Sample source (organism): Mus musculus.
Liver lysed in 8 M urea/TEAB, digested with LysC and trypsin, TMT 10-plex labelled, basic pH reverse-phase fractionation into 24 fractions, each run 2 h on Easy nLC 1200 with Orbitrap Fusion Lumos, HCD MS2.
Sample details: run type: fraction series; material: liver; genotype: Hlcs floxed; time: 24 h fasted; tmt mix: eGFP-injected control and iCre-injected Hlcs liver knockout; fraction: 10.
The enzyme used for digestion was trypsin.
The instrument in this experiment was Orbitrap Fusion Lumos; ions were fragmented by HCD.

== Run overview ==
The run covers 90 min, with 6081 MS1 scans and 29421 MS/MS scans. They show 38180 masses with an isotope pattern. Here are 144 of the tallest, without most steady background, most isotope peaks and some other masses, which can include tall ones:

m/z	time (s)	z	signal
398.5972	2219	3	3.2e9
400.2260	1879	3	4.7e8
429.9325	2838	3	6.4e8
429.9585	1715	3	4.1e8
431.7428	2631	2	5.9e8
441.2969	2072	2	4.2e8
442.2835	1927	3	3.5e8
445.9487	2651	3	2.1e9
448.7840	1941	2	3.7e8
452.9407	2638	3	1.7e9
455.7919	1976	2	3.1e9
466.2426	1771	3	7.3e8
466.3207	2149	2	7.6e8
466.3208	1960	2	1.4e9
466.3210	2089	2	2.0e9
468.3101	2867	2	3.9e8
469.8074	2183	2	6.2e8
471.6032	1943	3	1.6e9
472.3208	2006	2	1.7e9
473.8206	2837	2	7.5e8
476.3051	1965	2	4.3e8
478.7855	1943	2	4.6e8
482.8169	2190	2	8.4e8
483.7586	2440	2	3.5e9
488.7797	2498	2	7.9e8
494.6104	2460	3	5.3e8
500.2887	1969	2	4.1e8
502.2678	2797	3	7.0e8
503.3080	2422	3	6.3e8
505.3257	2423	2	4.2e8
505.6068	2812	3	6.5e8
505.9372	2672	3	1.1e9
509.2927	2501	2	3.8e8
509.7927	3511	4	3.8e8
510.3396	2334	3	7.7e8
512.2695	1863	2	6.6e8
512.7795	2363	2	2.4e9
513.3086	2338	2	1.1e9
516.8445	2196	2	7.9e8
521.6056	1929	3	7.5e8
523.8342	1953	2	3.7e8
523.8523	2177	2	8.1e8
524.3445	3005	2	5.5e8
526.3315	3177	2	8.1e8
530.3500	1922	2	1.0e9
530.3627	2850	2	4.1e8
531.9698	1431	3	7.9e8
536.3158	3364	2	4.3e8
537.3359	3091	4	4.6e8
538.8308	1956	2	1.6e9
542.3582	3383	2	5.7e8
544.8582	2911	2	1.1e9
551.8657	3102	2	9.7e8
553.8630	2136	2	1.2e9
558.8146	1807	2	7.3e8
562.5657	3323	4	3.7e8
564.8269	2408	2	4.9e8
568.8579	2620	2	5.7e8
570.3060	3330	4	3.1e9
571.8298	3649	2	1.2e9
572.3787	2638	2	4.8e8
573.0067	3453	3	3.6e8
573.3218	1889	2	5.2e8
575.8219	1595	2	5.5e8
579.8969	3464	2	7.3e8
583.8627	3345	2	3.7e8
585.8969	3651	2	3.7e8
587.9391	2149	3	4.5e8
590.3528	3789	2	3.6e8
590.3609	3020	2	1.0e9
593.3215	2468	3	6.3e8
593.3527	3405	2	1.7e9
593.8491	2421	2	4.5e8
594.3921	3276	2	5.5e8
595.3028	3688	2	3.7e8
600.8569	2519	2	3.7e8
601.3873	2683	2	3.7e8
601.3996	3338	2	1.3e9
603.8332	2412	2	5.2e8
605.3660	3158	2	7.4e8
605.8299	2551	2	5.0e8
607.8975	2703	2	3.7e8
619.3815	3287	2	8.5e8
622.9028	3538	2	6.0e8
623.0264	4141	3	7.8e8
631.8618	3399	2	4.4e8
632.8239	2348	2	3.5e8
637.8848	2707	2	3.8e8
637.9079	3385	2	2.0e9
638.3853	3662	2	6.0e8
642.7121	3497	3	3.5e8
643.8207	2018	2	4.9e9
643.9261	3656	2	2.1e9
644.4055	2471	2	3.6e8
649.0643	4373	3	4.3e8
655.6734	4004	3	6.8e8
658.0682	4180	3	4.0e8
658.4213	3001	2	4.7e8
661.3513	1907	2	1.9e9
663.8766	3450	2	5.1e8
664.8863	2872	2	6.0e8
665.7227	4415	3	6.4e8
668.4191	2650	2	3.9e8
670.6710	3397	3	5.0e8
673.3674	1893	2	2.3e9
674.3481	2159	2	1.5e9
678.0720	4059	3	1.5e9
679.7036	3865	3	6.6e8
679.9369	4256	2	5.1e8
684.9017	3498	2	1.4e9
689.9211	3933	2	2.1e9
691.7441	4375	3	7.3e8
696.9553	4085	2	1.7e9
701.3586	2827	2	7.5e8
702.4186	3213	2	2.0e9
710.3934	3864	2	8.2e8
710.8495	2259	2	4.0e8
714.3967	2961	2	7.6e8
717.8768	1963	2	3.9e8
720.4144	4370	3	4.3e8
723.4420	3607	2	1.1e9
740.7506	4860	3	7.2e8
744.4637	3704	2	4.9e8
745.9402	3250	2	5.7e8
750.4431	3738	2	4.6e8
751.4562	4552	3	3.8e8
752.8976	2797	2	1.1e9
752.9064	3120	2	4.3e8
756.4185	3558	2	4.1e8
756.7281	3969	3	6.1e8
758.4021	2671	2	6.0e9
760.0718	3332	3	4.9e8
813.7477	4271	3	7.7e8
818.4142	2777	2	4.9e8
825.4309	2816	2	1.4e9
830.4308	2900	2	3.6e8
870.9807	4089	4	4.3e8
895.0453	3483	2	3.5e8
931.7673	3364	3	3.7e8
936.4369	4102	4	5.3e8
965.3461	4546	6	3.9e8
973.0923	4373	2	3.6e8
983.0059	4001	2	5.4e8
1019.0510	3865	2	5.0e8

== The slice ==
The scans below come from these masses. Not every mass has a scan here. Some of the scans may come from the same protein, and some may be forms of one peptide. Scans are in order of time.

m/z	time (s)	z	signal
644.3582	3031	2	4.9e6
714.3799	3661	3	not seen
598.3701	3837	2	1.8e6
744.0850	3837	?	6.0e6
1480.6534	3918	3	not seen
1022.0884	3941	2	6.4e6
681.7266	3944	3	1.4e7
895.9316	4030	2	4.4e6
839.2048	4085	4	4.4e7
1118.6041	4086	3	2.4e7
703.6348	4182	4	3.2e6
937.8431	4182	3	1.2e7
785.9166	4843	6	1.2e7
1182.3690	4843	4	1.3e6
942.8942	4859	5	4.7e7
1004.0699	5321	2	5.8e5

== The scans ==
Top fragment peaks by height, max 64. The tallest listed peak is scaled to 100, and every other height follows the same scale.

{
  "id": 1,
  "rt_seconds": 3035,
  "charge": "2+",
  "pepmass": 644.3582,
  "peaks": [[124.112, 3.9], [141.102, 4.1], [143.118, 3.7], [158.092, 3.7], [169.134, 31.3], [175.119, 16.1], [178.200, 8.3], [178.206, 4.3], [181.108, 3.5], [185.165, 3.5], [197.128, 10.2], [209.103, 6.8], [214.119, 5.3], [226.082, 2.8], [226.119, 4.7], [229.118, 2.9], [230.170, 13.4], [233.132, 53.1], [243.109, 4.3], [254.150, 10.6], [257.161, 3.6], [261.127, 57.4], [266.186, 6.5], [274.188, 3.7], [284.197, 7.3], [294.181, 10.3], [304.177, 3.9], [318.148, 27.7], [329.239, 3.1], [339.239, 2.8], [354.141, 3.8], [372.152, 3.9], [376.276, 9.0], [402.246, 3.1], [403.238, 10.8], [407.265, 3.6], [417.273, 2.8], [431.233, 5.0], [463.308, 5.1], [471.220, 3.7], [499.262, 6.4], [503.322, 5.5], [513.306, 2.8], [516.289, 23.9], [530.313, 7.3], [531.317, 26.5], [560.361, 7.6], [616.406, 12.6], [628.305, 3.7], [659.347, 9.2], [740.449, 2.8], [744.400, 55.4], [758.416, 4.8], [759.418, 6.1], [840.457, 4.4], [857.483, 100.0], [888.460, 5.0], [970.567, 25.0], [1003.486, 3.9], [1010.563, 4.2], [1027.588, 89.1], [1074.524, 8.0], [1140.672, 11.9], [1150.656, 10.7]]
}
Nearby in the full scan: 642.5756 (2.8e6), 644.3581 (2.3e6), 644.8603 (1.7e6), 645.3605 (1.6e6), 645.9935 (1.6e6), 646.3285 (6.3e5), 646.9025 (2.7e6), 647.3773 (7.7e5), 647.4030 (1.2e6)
Peak annotations: 175.119 [y1 +R], 274.188 [y2 +V], 402.246 [y3 +Q], 516.289 [y4 +N], 744.400 [y6 +VE], 857.483 [y7 +L], 970.567 [y8 +I], 1027.588 [y9 +G], 1140.672 [y10 +L], 261.127 [b2 +M[Oxidation]L], 318.148 [b3 +G], 431.233 [b4 +I], 158.092 [y1-NH3], 257.161 [y2-NH3], 499.262 [y4-NH3], 628.305 [y5-NH3], 840.457 [y7-NH3], 1010.563 [y9-NH3], 197.128 [b2-CH4SO], 254.150 [b3-CH4SO], 233.132 [a2], 403.238 [a4], 229.118 [int(VE)], 243.109 [int(NQ)], 284.197 [int(LGI)], 354.141 [int(ENQ-H2O)], 372.152 [int(ENQ)], 471.220 [int(VENQ)]
Possible peptides:
1. M[Oxidation]LGILVENQVR: almost certain

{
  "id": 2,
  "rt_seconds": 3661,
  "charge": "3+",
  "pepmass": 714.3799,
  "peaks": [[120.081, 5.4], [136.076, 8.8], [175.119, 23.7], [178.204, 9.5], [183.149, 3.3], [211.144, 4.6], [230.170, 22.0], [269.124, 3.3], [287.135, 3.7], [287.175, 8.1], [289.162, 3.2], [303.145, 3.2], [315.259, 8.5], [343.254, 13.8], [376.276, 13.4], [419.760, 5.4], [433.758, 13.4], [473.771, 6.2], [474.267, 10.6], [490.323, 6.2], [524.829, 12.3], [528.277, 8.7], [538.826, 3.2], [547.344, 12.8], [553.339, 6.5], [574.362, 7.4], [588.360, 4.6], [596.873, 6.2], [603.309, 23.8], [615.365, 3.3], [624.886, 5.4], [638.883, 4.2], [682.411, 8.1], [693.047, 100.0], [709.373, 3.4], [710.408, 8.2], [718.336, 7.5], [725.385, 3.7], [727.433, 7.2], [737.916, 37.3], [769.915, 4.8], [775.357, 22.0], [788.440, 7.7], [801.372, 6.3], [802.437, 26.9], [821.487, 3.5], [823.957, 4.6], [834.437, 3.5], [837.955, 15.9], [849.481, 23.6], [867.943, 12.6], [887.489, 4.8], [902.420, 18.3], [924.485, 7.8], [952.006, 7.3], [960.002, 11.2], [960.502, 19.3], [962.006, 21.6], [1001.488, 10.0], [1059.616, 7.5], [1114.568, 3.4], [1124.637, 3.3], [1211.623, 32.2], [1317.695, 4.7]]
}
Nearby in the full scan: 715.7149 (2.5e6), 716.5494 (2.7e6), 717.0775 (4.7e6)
Peak annotations: 175.119 [y1 +R], 474.267 [y4 +AVE], 603.309 [y5 +E], 718.336 [y6 +D], 343.254 [b1 +[TMT6plex]-L], 490.323 [b2 +F], 547.344 [b3 +G], 710.408 [b4 +Y], 433.758 [b5^2 +R], 538.826 [b7^2 +PL], 588.360 [b8^2 +V], 638.883 [b9^2 +T], 769.915 [b11^2 +M[Oxidation]D], 834.437 [b12^2 +E], 287.135 [y2-NH3], 801.372 [y7-CH4SO], 902.420 [y8-CH4SO], 1001.488 [y9-CH4SO], 1114.568 [y10-CH4SO], 1211.623 [y11-CH4SO], 849.481 [b5-NH3], 473.771 [b6-NH3^2], 1059.616 [b7-NH3], 315.259 [a1], 682.411 [a4], 693.047 [parent-CH4SO^3], 120.081 [imm(F)], 136.076 [imm(Y)], 230.170 [whole tag]
Possible peptides:
1. [TMT6plex]-LFGYRPLVTM[Oxidation]DEAVER: almost certain

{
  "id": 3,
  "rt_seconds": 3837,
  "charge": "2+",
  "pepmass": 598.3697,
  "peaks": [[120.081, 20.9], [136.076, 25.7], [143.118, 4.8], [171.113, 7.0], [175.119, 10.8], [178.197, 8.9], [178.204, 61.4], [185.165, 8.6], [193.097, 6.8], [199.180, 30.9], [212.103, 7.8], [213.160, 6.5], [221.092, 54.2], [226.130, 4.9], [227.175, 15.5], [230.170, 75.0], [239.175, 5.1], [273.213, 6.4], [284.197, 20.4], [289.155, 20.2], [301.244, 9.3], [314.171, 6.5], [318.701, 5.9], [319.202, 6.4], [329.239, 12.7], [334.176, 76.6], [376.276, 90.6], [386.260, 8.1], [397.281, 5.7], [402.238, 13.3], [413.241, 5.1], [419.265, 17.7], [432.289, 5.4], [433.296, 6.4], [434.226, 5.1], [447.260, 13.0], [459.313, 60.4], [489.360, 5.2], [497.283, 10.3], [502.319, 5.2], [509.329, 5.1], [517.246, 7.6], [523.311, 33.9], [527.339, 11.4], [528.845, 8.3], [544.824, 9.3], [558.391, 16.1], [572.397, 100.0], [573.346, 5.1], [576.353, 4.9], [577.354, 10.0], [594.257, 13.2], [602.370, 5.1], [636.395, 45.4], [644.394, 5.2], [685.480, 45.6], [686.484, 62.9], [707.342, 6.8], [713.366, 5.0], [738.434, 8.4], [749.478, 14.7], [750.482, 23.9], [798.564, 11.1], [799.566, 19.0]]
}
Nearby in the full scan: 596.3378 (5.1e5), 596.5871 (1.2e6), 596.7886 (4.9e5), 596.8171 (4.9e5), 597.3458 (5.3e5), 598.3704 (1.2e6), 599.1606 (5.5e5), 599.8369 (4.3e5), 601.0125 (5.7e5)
Peak annotations: 376.276 [y1 +K[TMT6plex]], 523.311 [y2 +M[Oxidation]], 636.395 [y3 +L], 749.478 [y4 +I], 221.092 [b2 +YG], 334.176 [b3 +L], 447.260 [b4 +L], 459.313 [y2-CH4SO], 572.397 [y3-CH4SO], 685.480 [y4-CH4SO], 798.564 [y5-CH4SO], 193.097 [a2], 419.265 [a4], 284.197 [int(GLL)], 397.281 [int(GLLI)], 136.076 [imm(Y)], 230.170 [whole tag]
Possible peptides:
1. YGLLILM[Oxidation]K[TMT6plex]: almost certain

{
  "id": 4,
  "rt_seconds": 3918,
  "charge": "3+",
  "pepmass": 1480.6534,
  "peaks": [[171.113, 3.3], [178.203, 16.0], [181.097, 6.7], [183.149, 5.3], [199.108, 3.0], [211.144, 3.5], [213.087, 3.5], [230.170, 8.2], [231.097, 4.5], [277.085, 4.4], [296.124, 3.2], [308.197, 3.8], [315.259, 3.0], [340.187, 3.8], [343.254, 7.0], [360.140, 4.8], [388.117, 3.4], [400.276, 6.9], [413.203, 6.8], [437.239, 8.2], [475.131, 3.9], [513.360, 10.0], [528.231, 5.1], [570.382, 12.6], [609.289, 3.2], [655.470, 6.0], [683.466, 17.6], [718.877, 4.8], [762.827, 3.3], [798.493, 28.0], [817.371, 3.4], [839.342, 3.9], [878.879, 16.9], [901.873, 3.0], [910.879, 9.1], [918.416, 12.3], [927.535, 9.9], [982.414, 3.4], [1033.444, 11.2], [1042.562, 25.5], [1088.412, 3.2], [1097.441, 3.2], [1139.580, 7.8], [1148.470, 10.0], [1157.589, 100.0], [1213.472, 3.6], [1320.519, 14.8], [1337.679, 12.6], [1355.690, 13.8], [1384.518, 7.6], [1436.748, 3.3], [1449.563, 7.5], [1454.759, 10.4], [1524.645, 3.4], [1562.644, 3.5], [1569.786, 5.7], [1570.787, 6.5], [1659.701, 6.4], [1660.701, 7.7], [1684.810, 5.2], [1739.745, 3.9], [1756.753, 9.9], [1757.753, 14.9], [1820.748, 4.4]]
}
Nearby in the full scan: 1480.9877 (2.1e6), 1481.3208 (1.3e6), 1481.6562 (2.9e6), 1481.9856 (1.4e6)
Peak annotations: 982.414 [y8], 1097.441 [y9 +D], 1384.518 [y12 +GDD], 1820.748 [y16], 910.879 [y16^2], 343.254 [b1 +[TMT6plex]-L], 400.276 [b2 +G], 513.360 [b3 +L], 570.382 [b4 +G], 683.466 [b5 +I], 798.493 [b6 +D], 927.535 [b7 +E], 1042.562 [b8 +D], 1157.589 [b9 +D], 1355.690 [b11 +PT], 1454.759 [b12 +V], 1569.786 [b13 +D], 1684.810 [b14 +D], 817.371 [y7-CH4SO], 918.416 [y8-CH4SO], 1033.444 [y9-CH4SO], 1148.470 [y10-CH4SO], 1320.519 [y12-CH4SO], 1449.563 [y13-CH4SO], 1562.644 [y14-CH4SO], 1659.701 [y15-CH4SO], 1756.753 [y16-CH4SO], 878.879 [y16-CH4SO^2], 901.873 [y16-H2O^2], 1139.580 [b9-H2O], 1337.679 [b11-H2O], 1436.748 [b12-H2O], 315.259 [a1], 655.470 [a5], 171.113 [int(GL)], 181.097 [int(PT-H2O)], 183.149 [int(PL-CO)], 199.108 [int(PT)], 211.144 [int(PL)], 213.087 [int(DP)], 231.097 [int(TE)], 277.085 [int(EM[Oxidation])], 308.197 [int(PPL)], 340.187 [int(PLE)], 360.140 [int(TEE)], 413.203 [int(DPTV)], 437.239 [int(PPLE)], 475.131 [int(DEDD)], 528.231 [int(PTVDD)], 609.289 [int(PPLEGD)], 230.170 [whole tag], 1570.787 [b13 M+1], 1660.701 [y15-CH4SO M+1], 1757.753 [y16-CH4SO M+1]
Possible peptides:
1. [TMT6plex]-LGLGIDEDDPTVDDTSAAVTEEM[Oxidation]PPLEGDDDTSRM[Oxidation]EEVD: highly likely

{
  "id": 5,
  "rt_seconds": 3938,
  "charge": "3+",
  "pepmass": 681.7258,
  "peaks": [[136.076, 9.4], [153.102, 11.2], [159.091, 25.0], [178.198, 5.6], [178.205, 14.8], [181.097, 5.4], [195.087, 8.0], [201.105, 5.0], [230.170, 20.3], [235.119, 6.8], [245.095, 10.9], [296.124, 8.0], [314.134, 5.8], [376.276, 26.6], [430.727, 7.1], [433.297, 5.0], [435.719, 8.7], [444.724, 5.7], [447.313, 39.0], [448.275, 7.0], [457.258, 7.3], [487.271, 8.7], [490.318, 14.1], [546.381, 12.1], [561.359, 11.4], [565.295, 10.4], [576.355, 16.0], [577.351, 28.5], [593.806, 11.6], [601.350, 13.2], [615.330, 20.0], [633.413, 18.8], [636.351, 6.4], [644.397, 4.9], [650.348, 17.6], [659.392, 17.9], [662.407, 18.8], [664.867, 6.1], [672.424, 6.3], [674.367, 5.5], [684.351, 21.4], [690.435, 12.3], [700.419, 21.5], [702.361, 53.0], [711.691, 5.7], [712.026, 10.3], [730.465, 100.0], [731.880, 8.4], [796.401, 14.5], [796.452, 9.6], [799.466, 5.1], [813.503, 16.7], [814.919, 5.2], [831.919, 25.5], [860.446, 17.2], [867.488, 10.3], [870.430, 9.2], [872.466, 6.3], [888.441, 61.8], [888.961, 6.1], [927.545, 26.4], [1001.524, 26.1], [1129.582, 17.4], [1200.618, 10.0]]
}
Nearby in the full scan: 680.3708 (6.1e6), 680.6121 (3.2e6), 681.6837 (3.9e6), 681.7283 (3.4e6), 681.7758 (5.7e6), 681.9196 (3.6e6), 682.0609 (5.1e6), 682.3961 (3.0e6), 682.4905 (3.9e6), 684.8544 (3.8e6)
Peak annotations: 376.276 [y1 +K[TMT6plex]], 447.313 [y2 +A], 546.381 [y3 +V], 633.413 [y4 +S], 730.465 [y5 +P], 487.271 [b3 +[TMT6plex]-AGE], 615.330 [b4 +Q], 702.361 [b5 +S], 888.441 [b6 +W], 1001.524 [b7 +I], 1129.582 [b8 +Q], 1200.618 [b9 +A], 662.407 [y10-H2O^2], 684.351 [b5-H2O], 870.430 [b6-H2O], 674.367 [a5], 860.446 [a6], 159.091 [imm(W)], 230.170 [whole tag]
Possible peptides:
1. [TMT6plex]-AGEQSWIQALPSVAK[TMT6plex]: almost certain

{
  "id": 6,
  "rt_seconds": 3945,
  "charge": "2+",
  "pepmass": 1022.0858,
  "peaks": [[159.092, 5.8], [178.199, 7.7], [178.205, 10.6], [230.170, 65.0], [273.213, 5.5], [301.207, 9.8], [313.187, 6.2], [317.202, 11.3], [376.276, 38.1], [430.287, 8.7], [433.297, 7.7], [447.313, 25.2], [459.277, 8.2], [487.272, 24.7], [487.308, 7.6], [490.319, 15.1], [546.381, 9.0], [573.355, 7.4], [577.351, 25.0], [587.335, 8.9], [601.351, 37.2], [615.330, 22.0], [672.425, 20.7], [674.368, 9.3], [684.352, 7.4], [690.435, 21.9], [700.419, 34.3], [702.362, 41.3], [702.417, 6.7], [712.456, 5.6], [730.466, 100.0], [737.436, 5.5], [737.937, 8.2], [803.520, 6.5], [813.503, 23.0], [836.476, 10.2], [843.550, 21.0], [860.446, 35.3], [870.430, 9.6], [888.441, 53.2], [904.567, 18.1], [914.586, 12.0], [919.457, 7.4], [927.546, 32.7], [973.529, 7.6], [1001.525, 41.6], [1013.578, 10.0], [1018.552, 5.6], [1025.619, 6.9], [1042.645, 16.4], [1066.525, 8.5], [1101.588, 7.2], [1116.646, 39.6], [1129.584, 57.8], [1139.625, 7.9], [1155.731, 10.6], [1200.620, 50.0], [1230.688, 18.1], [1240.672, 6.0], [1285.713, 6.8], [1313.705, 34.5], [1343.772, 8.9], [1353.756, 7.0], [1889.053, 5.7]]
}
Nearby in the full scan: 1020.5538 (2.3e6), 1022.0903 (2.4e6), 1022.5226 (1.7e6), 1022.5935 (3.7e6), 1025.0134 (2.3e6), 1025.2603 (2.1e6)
The same neutral mass as scan 5, in a different charge state and at about the same time. Shared peaks include scan 5's b6, b7, b8, b9, y1, y2, y3 and y5.
Peak annotations: 376.276 [y1 +K[TMT6plex]], 447.313 [y2 +A], 546.381 [y3 +V], 730.466 [y5 +PS], 843.550 [y6 +L], 914.586 [y7 +A], 1042.645 [y8 +Q], 1155.731 [y9 +I], 301.207 [b1 +[TMT6plex]-A], 487.272 [b3 +GE], 615.330 [b4 +Q], 702.362 [b5 +S], 888.441 [b6 +W], 1001.525 [b7 +I], 1129.584 [b8 +Q], 1200.620 [b9 +A], 1313.705 [b10 +L], 430.287 [y2-NH3], 712.456 [y5-H2O], 1025.619 [y8-NH3], 684.352 [b5-H2O], 870.430 [b6-H2O], 273.213 [a1], 459.277 [a3], 587.335 [a4], 674.368 [a5], 860.446 [a6], 973.529 [a7], 1101.588 [a8], 1285.713 [a10], 1013.578 [parent-NH3^2], 313.187 [int(IQA)], 159.092 [imm(W)], 230.170 [whole tag]
Possible peptides:
1. [TMT6plex]-AGEQSWIQALPSVAK[TMT6plex]: almost certain

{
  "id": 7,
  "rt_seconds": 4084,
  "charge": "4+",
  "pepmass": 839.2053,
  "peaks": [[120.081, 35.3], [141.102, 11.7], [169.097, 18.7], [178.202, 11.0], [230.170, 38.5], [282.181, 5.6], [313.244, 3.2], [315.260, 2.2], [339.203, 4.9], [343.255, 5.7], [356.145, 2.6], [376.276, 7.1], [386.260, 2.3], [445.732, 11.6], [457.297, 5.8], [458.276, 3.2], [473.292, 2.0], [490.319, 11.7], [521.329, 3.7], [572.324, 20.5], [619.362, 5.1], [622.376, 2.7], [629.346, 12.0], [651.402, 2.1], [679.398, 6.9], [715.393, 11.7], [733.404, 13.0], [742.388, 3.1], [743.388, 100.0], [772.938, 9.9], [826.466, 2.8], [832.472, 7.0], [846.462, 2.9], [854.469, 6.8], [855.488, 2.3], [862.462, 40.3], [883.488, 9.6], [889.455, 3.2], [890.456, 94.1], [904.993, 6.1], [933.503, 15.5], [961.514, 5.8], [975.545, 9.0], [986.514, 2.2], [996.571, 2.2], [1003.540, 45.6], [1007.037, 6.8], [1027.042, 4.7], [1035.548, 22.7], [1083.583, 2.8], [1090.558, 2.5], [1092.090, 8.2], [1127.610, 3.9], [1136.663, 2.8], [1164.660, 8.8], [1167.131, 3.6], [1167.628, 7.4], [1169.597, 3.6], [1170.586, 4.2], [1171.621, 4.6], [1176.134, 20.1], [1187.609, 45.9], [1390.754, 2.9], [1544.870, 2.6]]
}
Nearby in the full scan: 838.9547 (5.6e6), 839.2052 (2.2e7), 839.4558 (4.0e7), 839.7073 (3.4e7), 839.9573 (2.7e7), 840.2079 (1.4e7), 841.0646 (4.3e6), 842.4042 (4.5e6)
Peak annotations: 376.276 [y1 +K[TMT6plex]], 490.319 [y2 +N], 619.362 [y3 +E], 733.404 [y4 +N], 832.472 [y5 +V], 961.514 [y6 +E], 1090.558 [y7 +E], 1187.609 [y8 +P], 1544.870 [y9 +K[TMT6plex]], 772.938 [y9^2], 854.469 [y10^2 +Y], 904.993 [y11^2 +T], 933.503 [y12^2 +G], 1007.037 [y13^2 +F], 1035.548 [y14^2 +G], 1092.090 [y15^2 +L], 1127.610 [y16^2 +A], 1176.134 [y17^2 +P], 343.255 [b1 +[TMT6plex]-L], 457.297 [b2 +N], 572.324 [b3 +D], 629.346 [b4 +G], 743.388 [b5 +N], 890.456 [b6 +F], 1003.540 [b7 +I], 1171.621 [b9 +PA], 473.292 [y2-NH3], 715.393 [y4-H2O], 1169.597 [y8-H2O], 1170.586 [y8-NH3], 1027.042 [y14-NH3^2], 1167.131 [y17-H2O^2], 1167.628 [y17-NH3^2], 986.514 [b7-NH3], 315.260 [a1], 862.462 [a6], 975.545 [a7], 141.102 [int(PA-CO)], 169.097 [int(PA)], 282.181 [int(IPA)], 339.203 [int(PALG)], 356.145 [int(PEE)], 521.329 [int(YK[TMT6plex])], 622.376 [int(TYK[TMT6plex])], 679.398 [int(GTYK[TMT6plex])], 120.081 [imm(F)], 230.170 [whole tag]
Possible peptides:
1. [TMT6plex]-LNDGNFIPALGFGTYK[TMT6plex]PEEVNENK[TMT6plex]: almost certain

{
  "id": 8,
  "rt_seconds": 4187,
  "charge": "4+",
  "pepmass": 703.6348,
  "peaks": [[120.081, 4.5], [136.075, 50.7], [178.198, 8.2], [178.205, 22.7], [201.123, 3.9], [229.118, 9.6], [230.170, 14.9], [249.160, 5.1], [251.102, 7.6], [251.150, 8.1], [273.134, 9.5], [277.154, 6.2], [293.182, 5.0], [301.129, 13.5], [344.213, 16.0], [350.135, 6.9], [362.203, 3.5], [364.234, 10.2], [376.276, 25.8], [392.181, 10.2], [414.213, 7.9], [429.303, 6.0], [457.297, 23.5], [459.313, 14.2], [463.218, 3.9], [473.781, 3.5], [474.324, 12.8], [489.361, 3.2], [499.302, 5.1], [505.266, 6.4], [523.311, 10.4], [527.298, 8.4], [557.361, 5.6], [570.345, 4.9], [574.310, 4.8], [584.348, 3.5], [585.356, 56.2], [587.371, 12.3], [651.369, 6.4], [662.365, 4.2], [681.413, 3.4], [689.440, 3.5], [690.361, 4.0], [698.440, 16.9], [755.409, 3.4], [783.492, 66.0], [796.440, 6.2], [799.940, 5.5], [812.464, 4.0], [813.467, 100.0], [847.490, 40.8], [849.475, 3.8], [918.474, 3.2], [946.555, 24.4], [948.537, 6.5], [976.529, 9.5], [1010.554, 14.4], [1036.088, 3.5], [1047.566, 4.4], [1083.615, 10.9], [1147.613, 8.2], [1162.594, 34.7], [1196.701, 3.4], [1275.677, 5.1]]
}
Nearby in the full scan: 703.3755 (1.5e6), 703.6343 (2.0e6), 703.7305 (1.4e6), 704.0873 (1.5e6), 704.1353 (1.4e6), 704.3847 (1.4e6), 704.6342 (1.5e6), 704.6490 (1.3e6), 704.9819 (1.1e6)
Peak annotations: 376.276 [y1 +K[TMT6plex]], 523.311 [y2 +M[Oxidation]], 651.369 [y3 +Q], 847.490 [y5 +PV], 1010.554 [y6 +Y], 1147.613 [y7 +H], 574.310 [y7^2], 344.213 [b1 +[TMT6plex]-N], 457.297 [b2 +L], 585.356 [b3 +Q], 698.440 [b4 +L], 813.467 [b5 +D], 976.529 [b6 +Y], 1047.566 [b7 +A], 1162.594 [b8 +D], 1275.677 [b9 +L], 459.313 [y2-CH4SO], 587.371 [y3-CH4SO], 783.492 [y5-CH4SO], 946.555 [y6-CH4SO], 1083.615 [y7-CH4SO], 1196.701 [y8-CH4SO], 681.413 [b4-NH3], 796.440 [b5-NH3], 429.303 [a2], 557.361 [a3], 948.537 [a6], 201.123 [int(LD-CO)], 229.118 [int(LD)], 249.160 [int(LY-CO)], 251.150 [int(IH)], 273.134 [int(HY-CO)], 277.154 [int(LY)], 301.129 [int(HY)], 350.135 [int(DYA)], 364.234 [int(LIH)], 392.181 [int(LDY)], 414.213 [int(IHY)], 463.218 [int(LDYA)], 505.266 [int(DLYL)], 527.298 [int(YLIH)], 136.075 [imm(Y)], 230.170 [whole tag]
Possible peptides:
1. [TMT6plex]-NLQLDYADLYLIHYPVQM[Oxidation]K[TMT6plex]: almost certain

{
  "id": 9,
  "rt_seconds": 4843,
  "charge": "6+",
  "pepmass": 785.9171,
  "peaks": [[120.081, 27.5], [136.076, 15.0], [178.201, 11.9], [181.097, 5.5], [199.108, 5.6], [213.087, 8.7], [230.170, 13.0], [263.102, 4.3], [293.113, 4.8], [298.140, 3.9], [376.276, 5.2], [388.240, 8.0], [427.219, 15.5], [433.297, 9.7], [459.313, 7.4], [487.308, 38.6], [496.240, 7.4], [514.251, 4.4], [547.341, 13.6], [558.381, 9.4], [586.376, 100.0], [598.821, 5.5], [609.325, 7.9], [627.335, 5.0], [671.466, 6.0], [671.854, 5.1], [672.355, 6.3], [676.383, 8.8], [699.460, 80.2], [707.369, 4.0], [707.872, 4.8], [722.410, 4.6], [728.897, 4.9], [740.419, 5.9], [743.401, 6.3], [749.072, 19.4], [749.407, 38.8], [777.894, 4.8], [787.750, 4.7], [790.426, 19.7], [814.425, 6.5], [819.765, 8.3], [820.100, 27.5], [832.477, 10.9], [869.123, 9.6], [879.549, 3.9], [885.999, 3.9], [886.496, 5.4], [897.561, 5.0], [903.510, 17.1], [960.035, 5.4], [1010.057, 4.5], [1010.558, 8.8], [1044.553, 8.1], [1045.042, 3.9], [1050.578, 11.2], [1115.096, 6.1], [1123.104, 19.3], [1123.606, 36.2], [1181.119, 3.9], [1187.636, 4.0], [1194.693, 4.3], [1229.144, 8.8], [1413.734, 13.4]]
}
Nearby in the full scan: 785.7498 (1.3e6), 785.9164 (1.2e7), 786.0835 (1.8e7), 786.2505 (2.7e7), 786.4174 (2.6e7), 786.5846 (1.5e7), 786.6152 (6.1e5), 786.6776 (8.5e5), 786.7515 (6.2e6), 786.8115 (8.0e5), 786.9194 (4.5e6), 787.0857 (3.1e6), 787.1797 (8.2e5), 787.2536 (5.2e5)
Peak annotations: 376.276 [y1 +K[TMT6plex]], 433.297 [y2 +G], 547.341 [y3 +N], 676.383 [y4 +E], 790.426 [y5 +N], 903.510 [y6 +L], 1050.578 [y7 +F], 1187.636 [y8 +H], 1413.734 [y10 +PE], 707.369 [y10^2], 885.999 [y11^2 +K[TMT6plex]], 1010.057 [y13^2 +TF], 1123.104 [y15^2 +PE], 749.072 [y15^3], 1229.144 [y17^2 +PD], 819.765 [y17^3], 388.240 [b2 +[TMT6plex]-GT], 487.308 [b3 +V], 586.376 [b4 +V], 699.460 [b5 +I], 897.561 [b7 +PT], 879.549 [b7-H2O], 1194.693 [b10-H2O], 459.313 [a3], 558.381 [a4], 671.466 [a5], 181.097 [int(PT-H2O)], 199.108 [int(PT)], 213.087 [int(PD)], 263.102 [int(FD)], 293.113 [int(YE)], 427.219 [int(PTLD)], 514.251 [int(PTLDS)], 627.335 [int(PTLDSL)], 832.477 [int(PETFK[TMT6plex])], 120.081 [imm(F)], 136.076 [imm(Y)], 230.170 [whole tag], 707.872 [y10^2 M+1], 749.407 [y15^3 M+1], 886.496 [y11^2 M+1], 1010.558 [y13^2 M+1], 1123.606 [y15^2 M+1]
Possible peptides:
1. [TMT6plex]-GTVVIPTLDSLLFDNYEFPDPETFK[TMT6plex]PEHFLNENGK[TMT6plex]: almost certain

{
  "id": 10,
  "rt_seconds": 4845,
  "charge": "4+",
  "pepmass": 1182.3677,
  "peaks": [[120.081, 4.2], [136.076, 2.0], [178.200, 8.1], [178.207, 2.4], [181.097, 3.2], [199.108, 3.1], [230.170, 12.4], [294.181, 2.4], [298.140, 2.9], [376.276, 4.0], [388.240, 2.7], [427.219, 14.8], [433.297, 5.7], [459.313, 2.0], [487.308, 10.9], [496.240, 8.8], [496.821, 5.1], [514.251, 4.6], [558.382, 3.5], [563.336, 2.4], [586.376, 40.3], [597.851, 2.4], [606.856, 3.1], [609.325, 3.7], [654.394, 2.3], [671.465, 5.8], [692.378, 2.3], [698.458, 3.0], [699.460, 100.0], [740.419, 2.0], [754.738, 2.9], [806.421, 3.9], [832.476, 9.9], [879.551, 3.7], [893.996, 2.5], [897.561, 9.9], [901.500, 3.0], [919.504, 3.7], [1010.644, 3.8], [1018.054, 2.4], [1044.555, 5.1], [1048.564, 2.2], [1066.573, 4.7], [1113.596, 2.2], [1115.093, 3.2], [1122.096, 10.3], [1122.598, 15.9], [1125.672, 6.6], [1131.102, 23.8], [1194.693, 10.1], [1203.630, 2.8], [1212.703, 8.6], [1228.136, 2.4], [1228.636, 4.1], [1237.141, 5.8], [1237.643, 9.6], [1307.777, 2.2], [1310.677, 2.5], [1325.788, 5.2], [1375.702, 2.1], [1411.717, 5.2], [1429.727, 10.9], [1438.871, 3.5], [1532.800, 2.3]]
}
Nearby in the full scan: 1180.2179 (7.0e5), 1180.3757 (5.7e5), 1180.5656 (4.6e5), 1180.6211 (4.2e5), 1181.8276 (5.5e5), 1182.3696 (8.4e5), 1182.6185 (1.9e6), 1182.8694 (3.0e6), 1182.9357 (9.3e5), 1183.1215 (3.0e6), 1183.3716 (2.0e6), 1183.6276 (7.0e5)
Peak annotations: none
Possible peptides: no peptide assigned

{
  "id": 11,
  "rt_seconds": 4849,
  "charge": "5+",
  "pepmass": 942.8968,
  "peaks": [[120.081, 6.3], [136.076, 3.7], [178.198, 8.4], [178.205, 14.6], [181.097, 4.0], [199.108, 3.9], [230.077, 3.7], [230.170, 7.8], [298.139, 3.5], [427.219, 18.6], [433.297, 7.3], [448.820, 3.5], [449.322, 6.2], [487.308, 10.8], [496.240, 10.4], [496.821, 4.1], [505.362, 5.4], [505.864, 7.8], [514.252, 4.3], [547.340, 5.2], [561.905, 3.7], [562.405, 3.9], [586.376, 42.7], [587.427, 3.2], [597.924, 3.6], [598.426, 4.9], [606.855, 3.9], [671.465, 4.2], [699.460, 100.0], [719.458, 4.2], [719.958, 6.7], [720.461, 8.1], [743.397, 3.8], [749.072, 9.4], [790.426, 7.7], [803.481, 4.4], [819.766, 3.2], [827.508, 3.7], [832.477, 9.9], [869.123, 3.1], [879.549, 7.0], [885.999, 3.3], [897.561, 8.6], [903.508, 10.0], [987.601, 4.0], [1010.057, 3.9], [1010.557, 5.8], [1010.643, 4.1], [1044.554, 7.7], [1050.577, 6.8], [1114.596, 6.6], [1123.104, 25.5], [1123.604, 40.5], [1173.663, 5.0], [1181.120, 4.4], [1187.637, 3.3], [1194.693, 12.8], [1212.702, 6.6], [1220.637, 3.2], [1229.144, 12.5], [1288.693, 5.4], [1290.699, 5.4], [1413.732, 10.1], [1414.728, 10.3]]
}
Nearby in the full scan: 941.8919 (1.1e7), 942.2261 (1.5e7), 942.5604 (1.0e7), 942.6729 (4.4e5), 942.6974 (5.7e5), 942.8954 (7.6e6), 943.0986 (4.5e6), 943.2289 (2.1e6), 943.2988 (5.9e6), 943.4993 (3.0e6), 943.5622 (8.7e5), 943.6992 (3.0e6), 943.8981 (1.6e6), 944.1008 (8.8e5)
Same neutral mass as scan 9, at another charge and at about the same time. Shared peaks include scan 9's y8, y10, y11^2, y13^2, y15^2, y15^3, y17^2 and y17^3.
Peak annotations: 433.297 [y2 +GK[TMT6plex]], 547.340 [y3 +N], 790.426 [y5 +NE], 903.508 [y6 +L], 1050.577 [y7 +F], 1187.637 [y8 +H], 1413.732 [y10 +PE], 885.999 [y11^2 +K[TMT6plex]], 1010.057 [y13^2 +TF], 1123.104 [y15^2 +PE], 749.072 [y15^3], 1229.144 [y17^2 +PD], 819.766 [y17^3], 487.308 [b3 +[TMT6plex]-GTV], 586.376 [b4 +V], 699.460 [b5 +I], 897.561 [b7 +PT], 1010.643 [b8 +L], 1212.702 [b10 +DS], 1114.596 [y15-NH3^2], 1220.637 [y17-NH3^2], 879.549 [b7-H2O], 1194.693 [b10-H2O], 671.465 [a5], 181.097 [int(PT-H2O)], 199.108 [int(PT)], 230.077 [int(DN)], 427.219 [int(PTLD)], 514.252 [int(PTLDS)], 832.477 [int(PETFK[TMT6plex])], 120.081 [imm(F)], 136.076 [imm(Y)], 230.170 [whole tag], 1010.557 [y13^2 M+1], 1123.604 [y15^2 M+1], 1414.728 [y10 M+1]
Possible peptides:
1. [TMT6plex]-GTVVIPTLDSLLFDNYEFPDPETFK[TMT6plex]PEHFLNENGK[TMT6plex]: almost certain

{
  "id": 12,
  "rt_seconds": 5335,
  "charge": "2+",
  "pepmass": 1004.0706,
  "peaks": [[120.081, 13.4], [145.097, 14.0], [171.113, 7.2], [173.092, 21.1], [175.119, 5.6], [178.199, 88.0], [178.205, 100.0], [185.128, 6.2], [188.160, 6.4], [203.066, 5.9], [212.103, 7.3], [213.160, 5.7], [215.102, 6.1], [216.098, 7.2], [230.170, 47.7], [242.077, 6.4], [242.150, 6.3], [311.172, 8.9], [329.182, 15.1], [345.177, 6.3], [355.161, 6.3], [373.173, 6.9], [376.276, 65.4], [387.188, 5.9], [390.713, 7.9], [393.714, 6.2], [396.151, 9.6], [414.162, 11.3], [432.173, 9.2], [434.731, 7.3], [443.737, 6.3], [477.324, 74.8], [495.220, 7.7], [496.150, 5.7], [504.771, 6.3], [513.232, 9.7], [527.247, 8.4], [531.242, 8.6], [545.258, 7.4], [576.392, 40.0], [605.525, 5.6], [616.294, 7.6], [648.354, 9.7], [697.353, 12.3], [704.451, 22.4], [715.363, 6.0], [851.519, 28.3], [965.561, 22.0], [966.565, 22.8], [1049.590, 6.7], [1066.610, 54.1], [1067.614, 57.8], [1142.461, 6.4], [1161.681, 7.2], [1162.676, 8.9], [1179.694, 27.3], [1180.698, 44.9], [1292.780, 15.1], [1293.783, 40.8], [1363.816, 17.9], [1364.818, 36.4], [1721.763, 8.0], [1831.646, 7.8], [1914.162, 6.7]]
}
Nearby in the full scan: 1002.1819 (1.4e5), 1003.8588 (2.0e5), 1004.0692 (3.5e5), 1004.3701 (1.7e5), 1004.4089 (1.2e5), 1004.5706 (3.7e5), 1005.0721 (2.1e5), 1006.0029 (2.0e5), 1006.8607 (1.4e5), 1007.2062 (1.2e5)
Peak annotations: none
Possible peptides: no reliable match

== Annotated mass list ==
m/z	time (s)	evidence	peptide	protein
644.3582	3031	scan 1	M[Oxidation]LGILVENQVR	Dglucy
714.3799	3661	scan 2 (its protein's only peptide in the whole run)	[TMT6plex]-LFGYRPLVTM[Oxidation]DEAVER	Nsdhl (rests on one peptide)
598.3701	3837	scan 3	YGLLILM[Oxidation]K[TMT6plex]	Cyp2e1
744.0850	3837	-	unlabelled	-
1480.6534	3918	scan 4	[TMT6plex]-LGLGIDEDDPTVDDTSAAVTEEM[Oxidation]PPLEGDDDTSRM[Oxidation]EEVD	Hsp90aa1
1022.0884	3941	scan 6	[TMT6plex]-AGEQSWIQALPSVAK[TMT6plex]	Dglucy
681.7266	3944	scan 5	[TMT6plex]-AGEQSWIQALPSVAK[TMT6plex]	Dglucy
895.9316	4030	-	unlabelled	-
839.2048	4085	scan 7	[TMT6plex]-LNDGNFIPALGFGTYK[TMT6plex]PEEVNENK[TMT6plex]	Akr1c19
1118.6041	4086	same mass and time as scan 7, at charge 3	[TMT6plex]-LNDGNFIPALGFGTYK[TMT6plex]PEEVNENK[TMT6plex]	Akr1c19
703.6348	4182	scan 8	[TMT6plex]-NLQLDYADLYLIHYPVQM[Oxidation]K[TMT6plex]	Akr1c19
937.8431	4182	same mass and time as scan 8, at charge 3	[TMT6plex]-NLQLDYADLYLIHYPVQM[Oxidation]K[TMT6plex]	Akr1c19
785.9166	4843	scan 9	[TMT6plex]-GTVVIPTLDSLLFDNYEFPDPETFK[TMT6plex]PEHFLNENGK[TMT6plex]	Cyp2e1
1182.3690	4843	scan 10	unlabelled	-
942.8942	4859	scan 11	[TMT6plex]-GTVVIPTLDSLLFDNYEFPDPETFK[TMT6plex]PEHFLNENGK[TMT6plex]	Cyp2e1
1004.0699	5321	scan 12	unlabelled	-

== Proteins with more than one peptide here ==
- Scans 1, 5 and 6: 2 peptides of D-glutamate cyclase, mitochondrial (Dglucy, Q8BH86). These scans cover residues 554-568 and 572-582 of its 617 residues.
- Scans 3, 9 and 11: 2 peptides of Cytochrome P450 2E1 (Cyp2e1, Q05421). These scans cover residues 310-317 and 386-420 of its 493 residues.
- Scans 7 and 8: 2 peptides of Aldo-keto reductase family 1, member C19 (Akr1c19, G3X9Y6). These scans cover residues 10-33 and 105-123 of its 323 residues.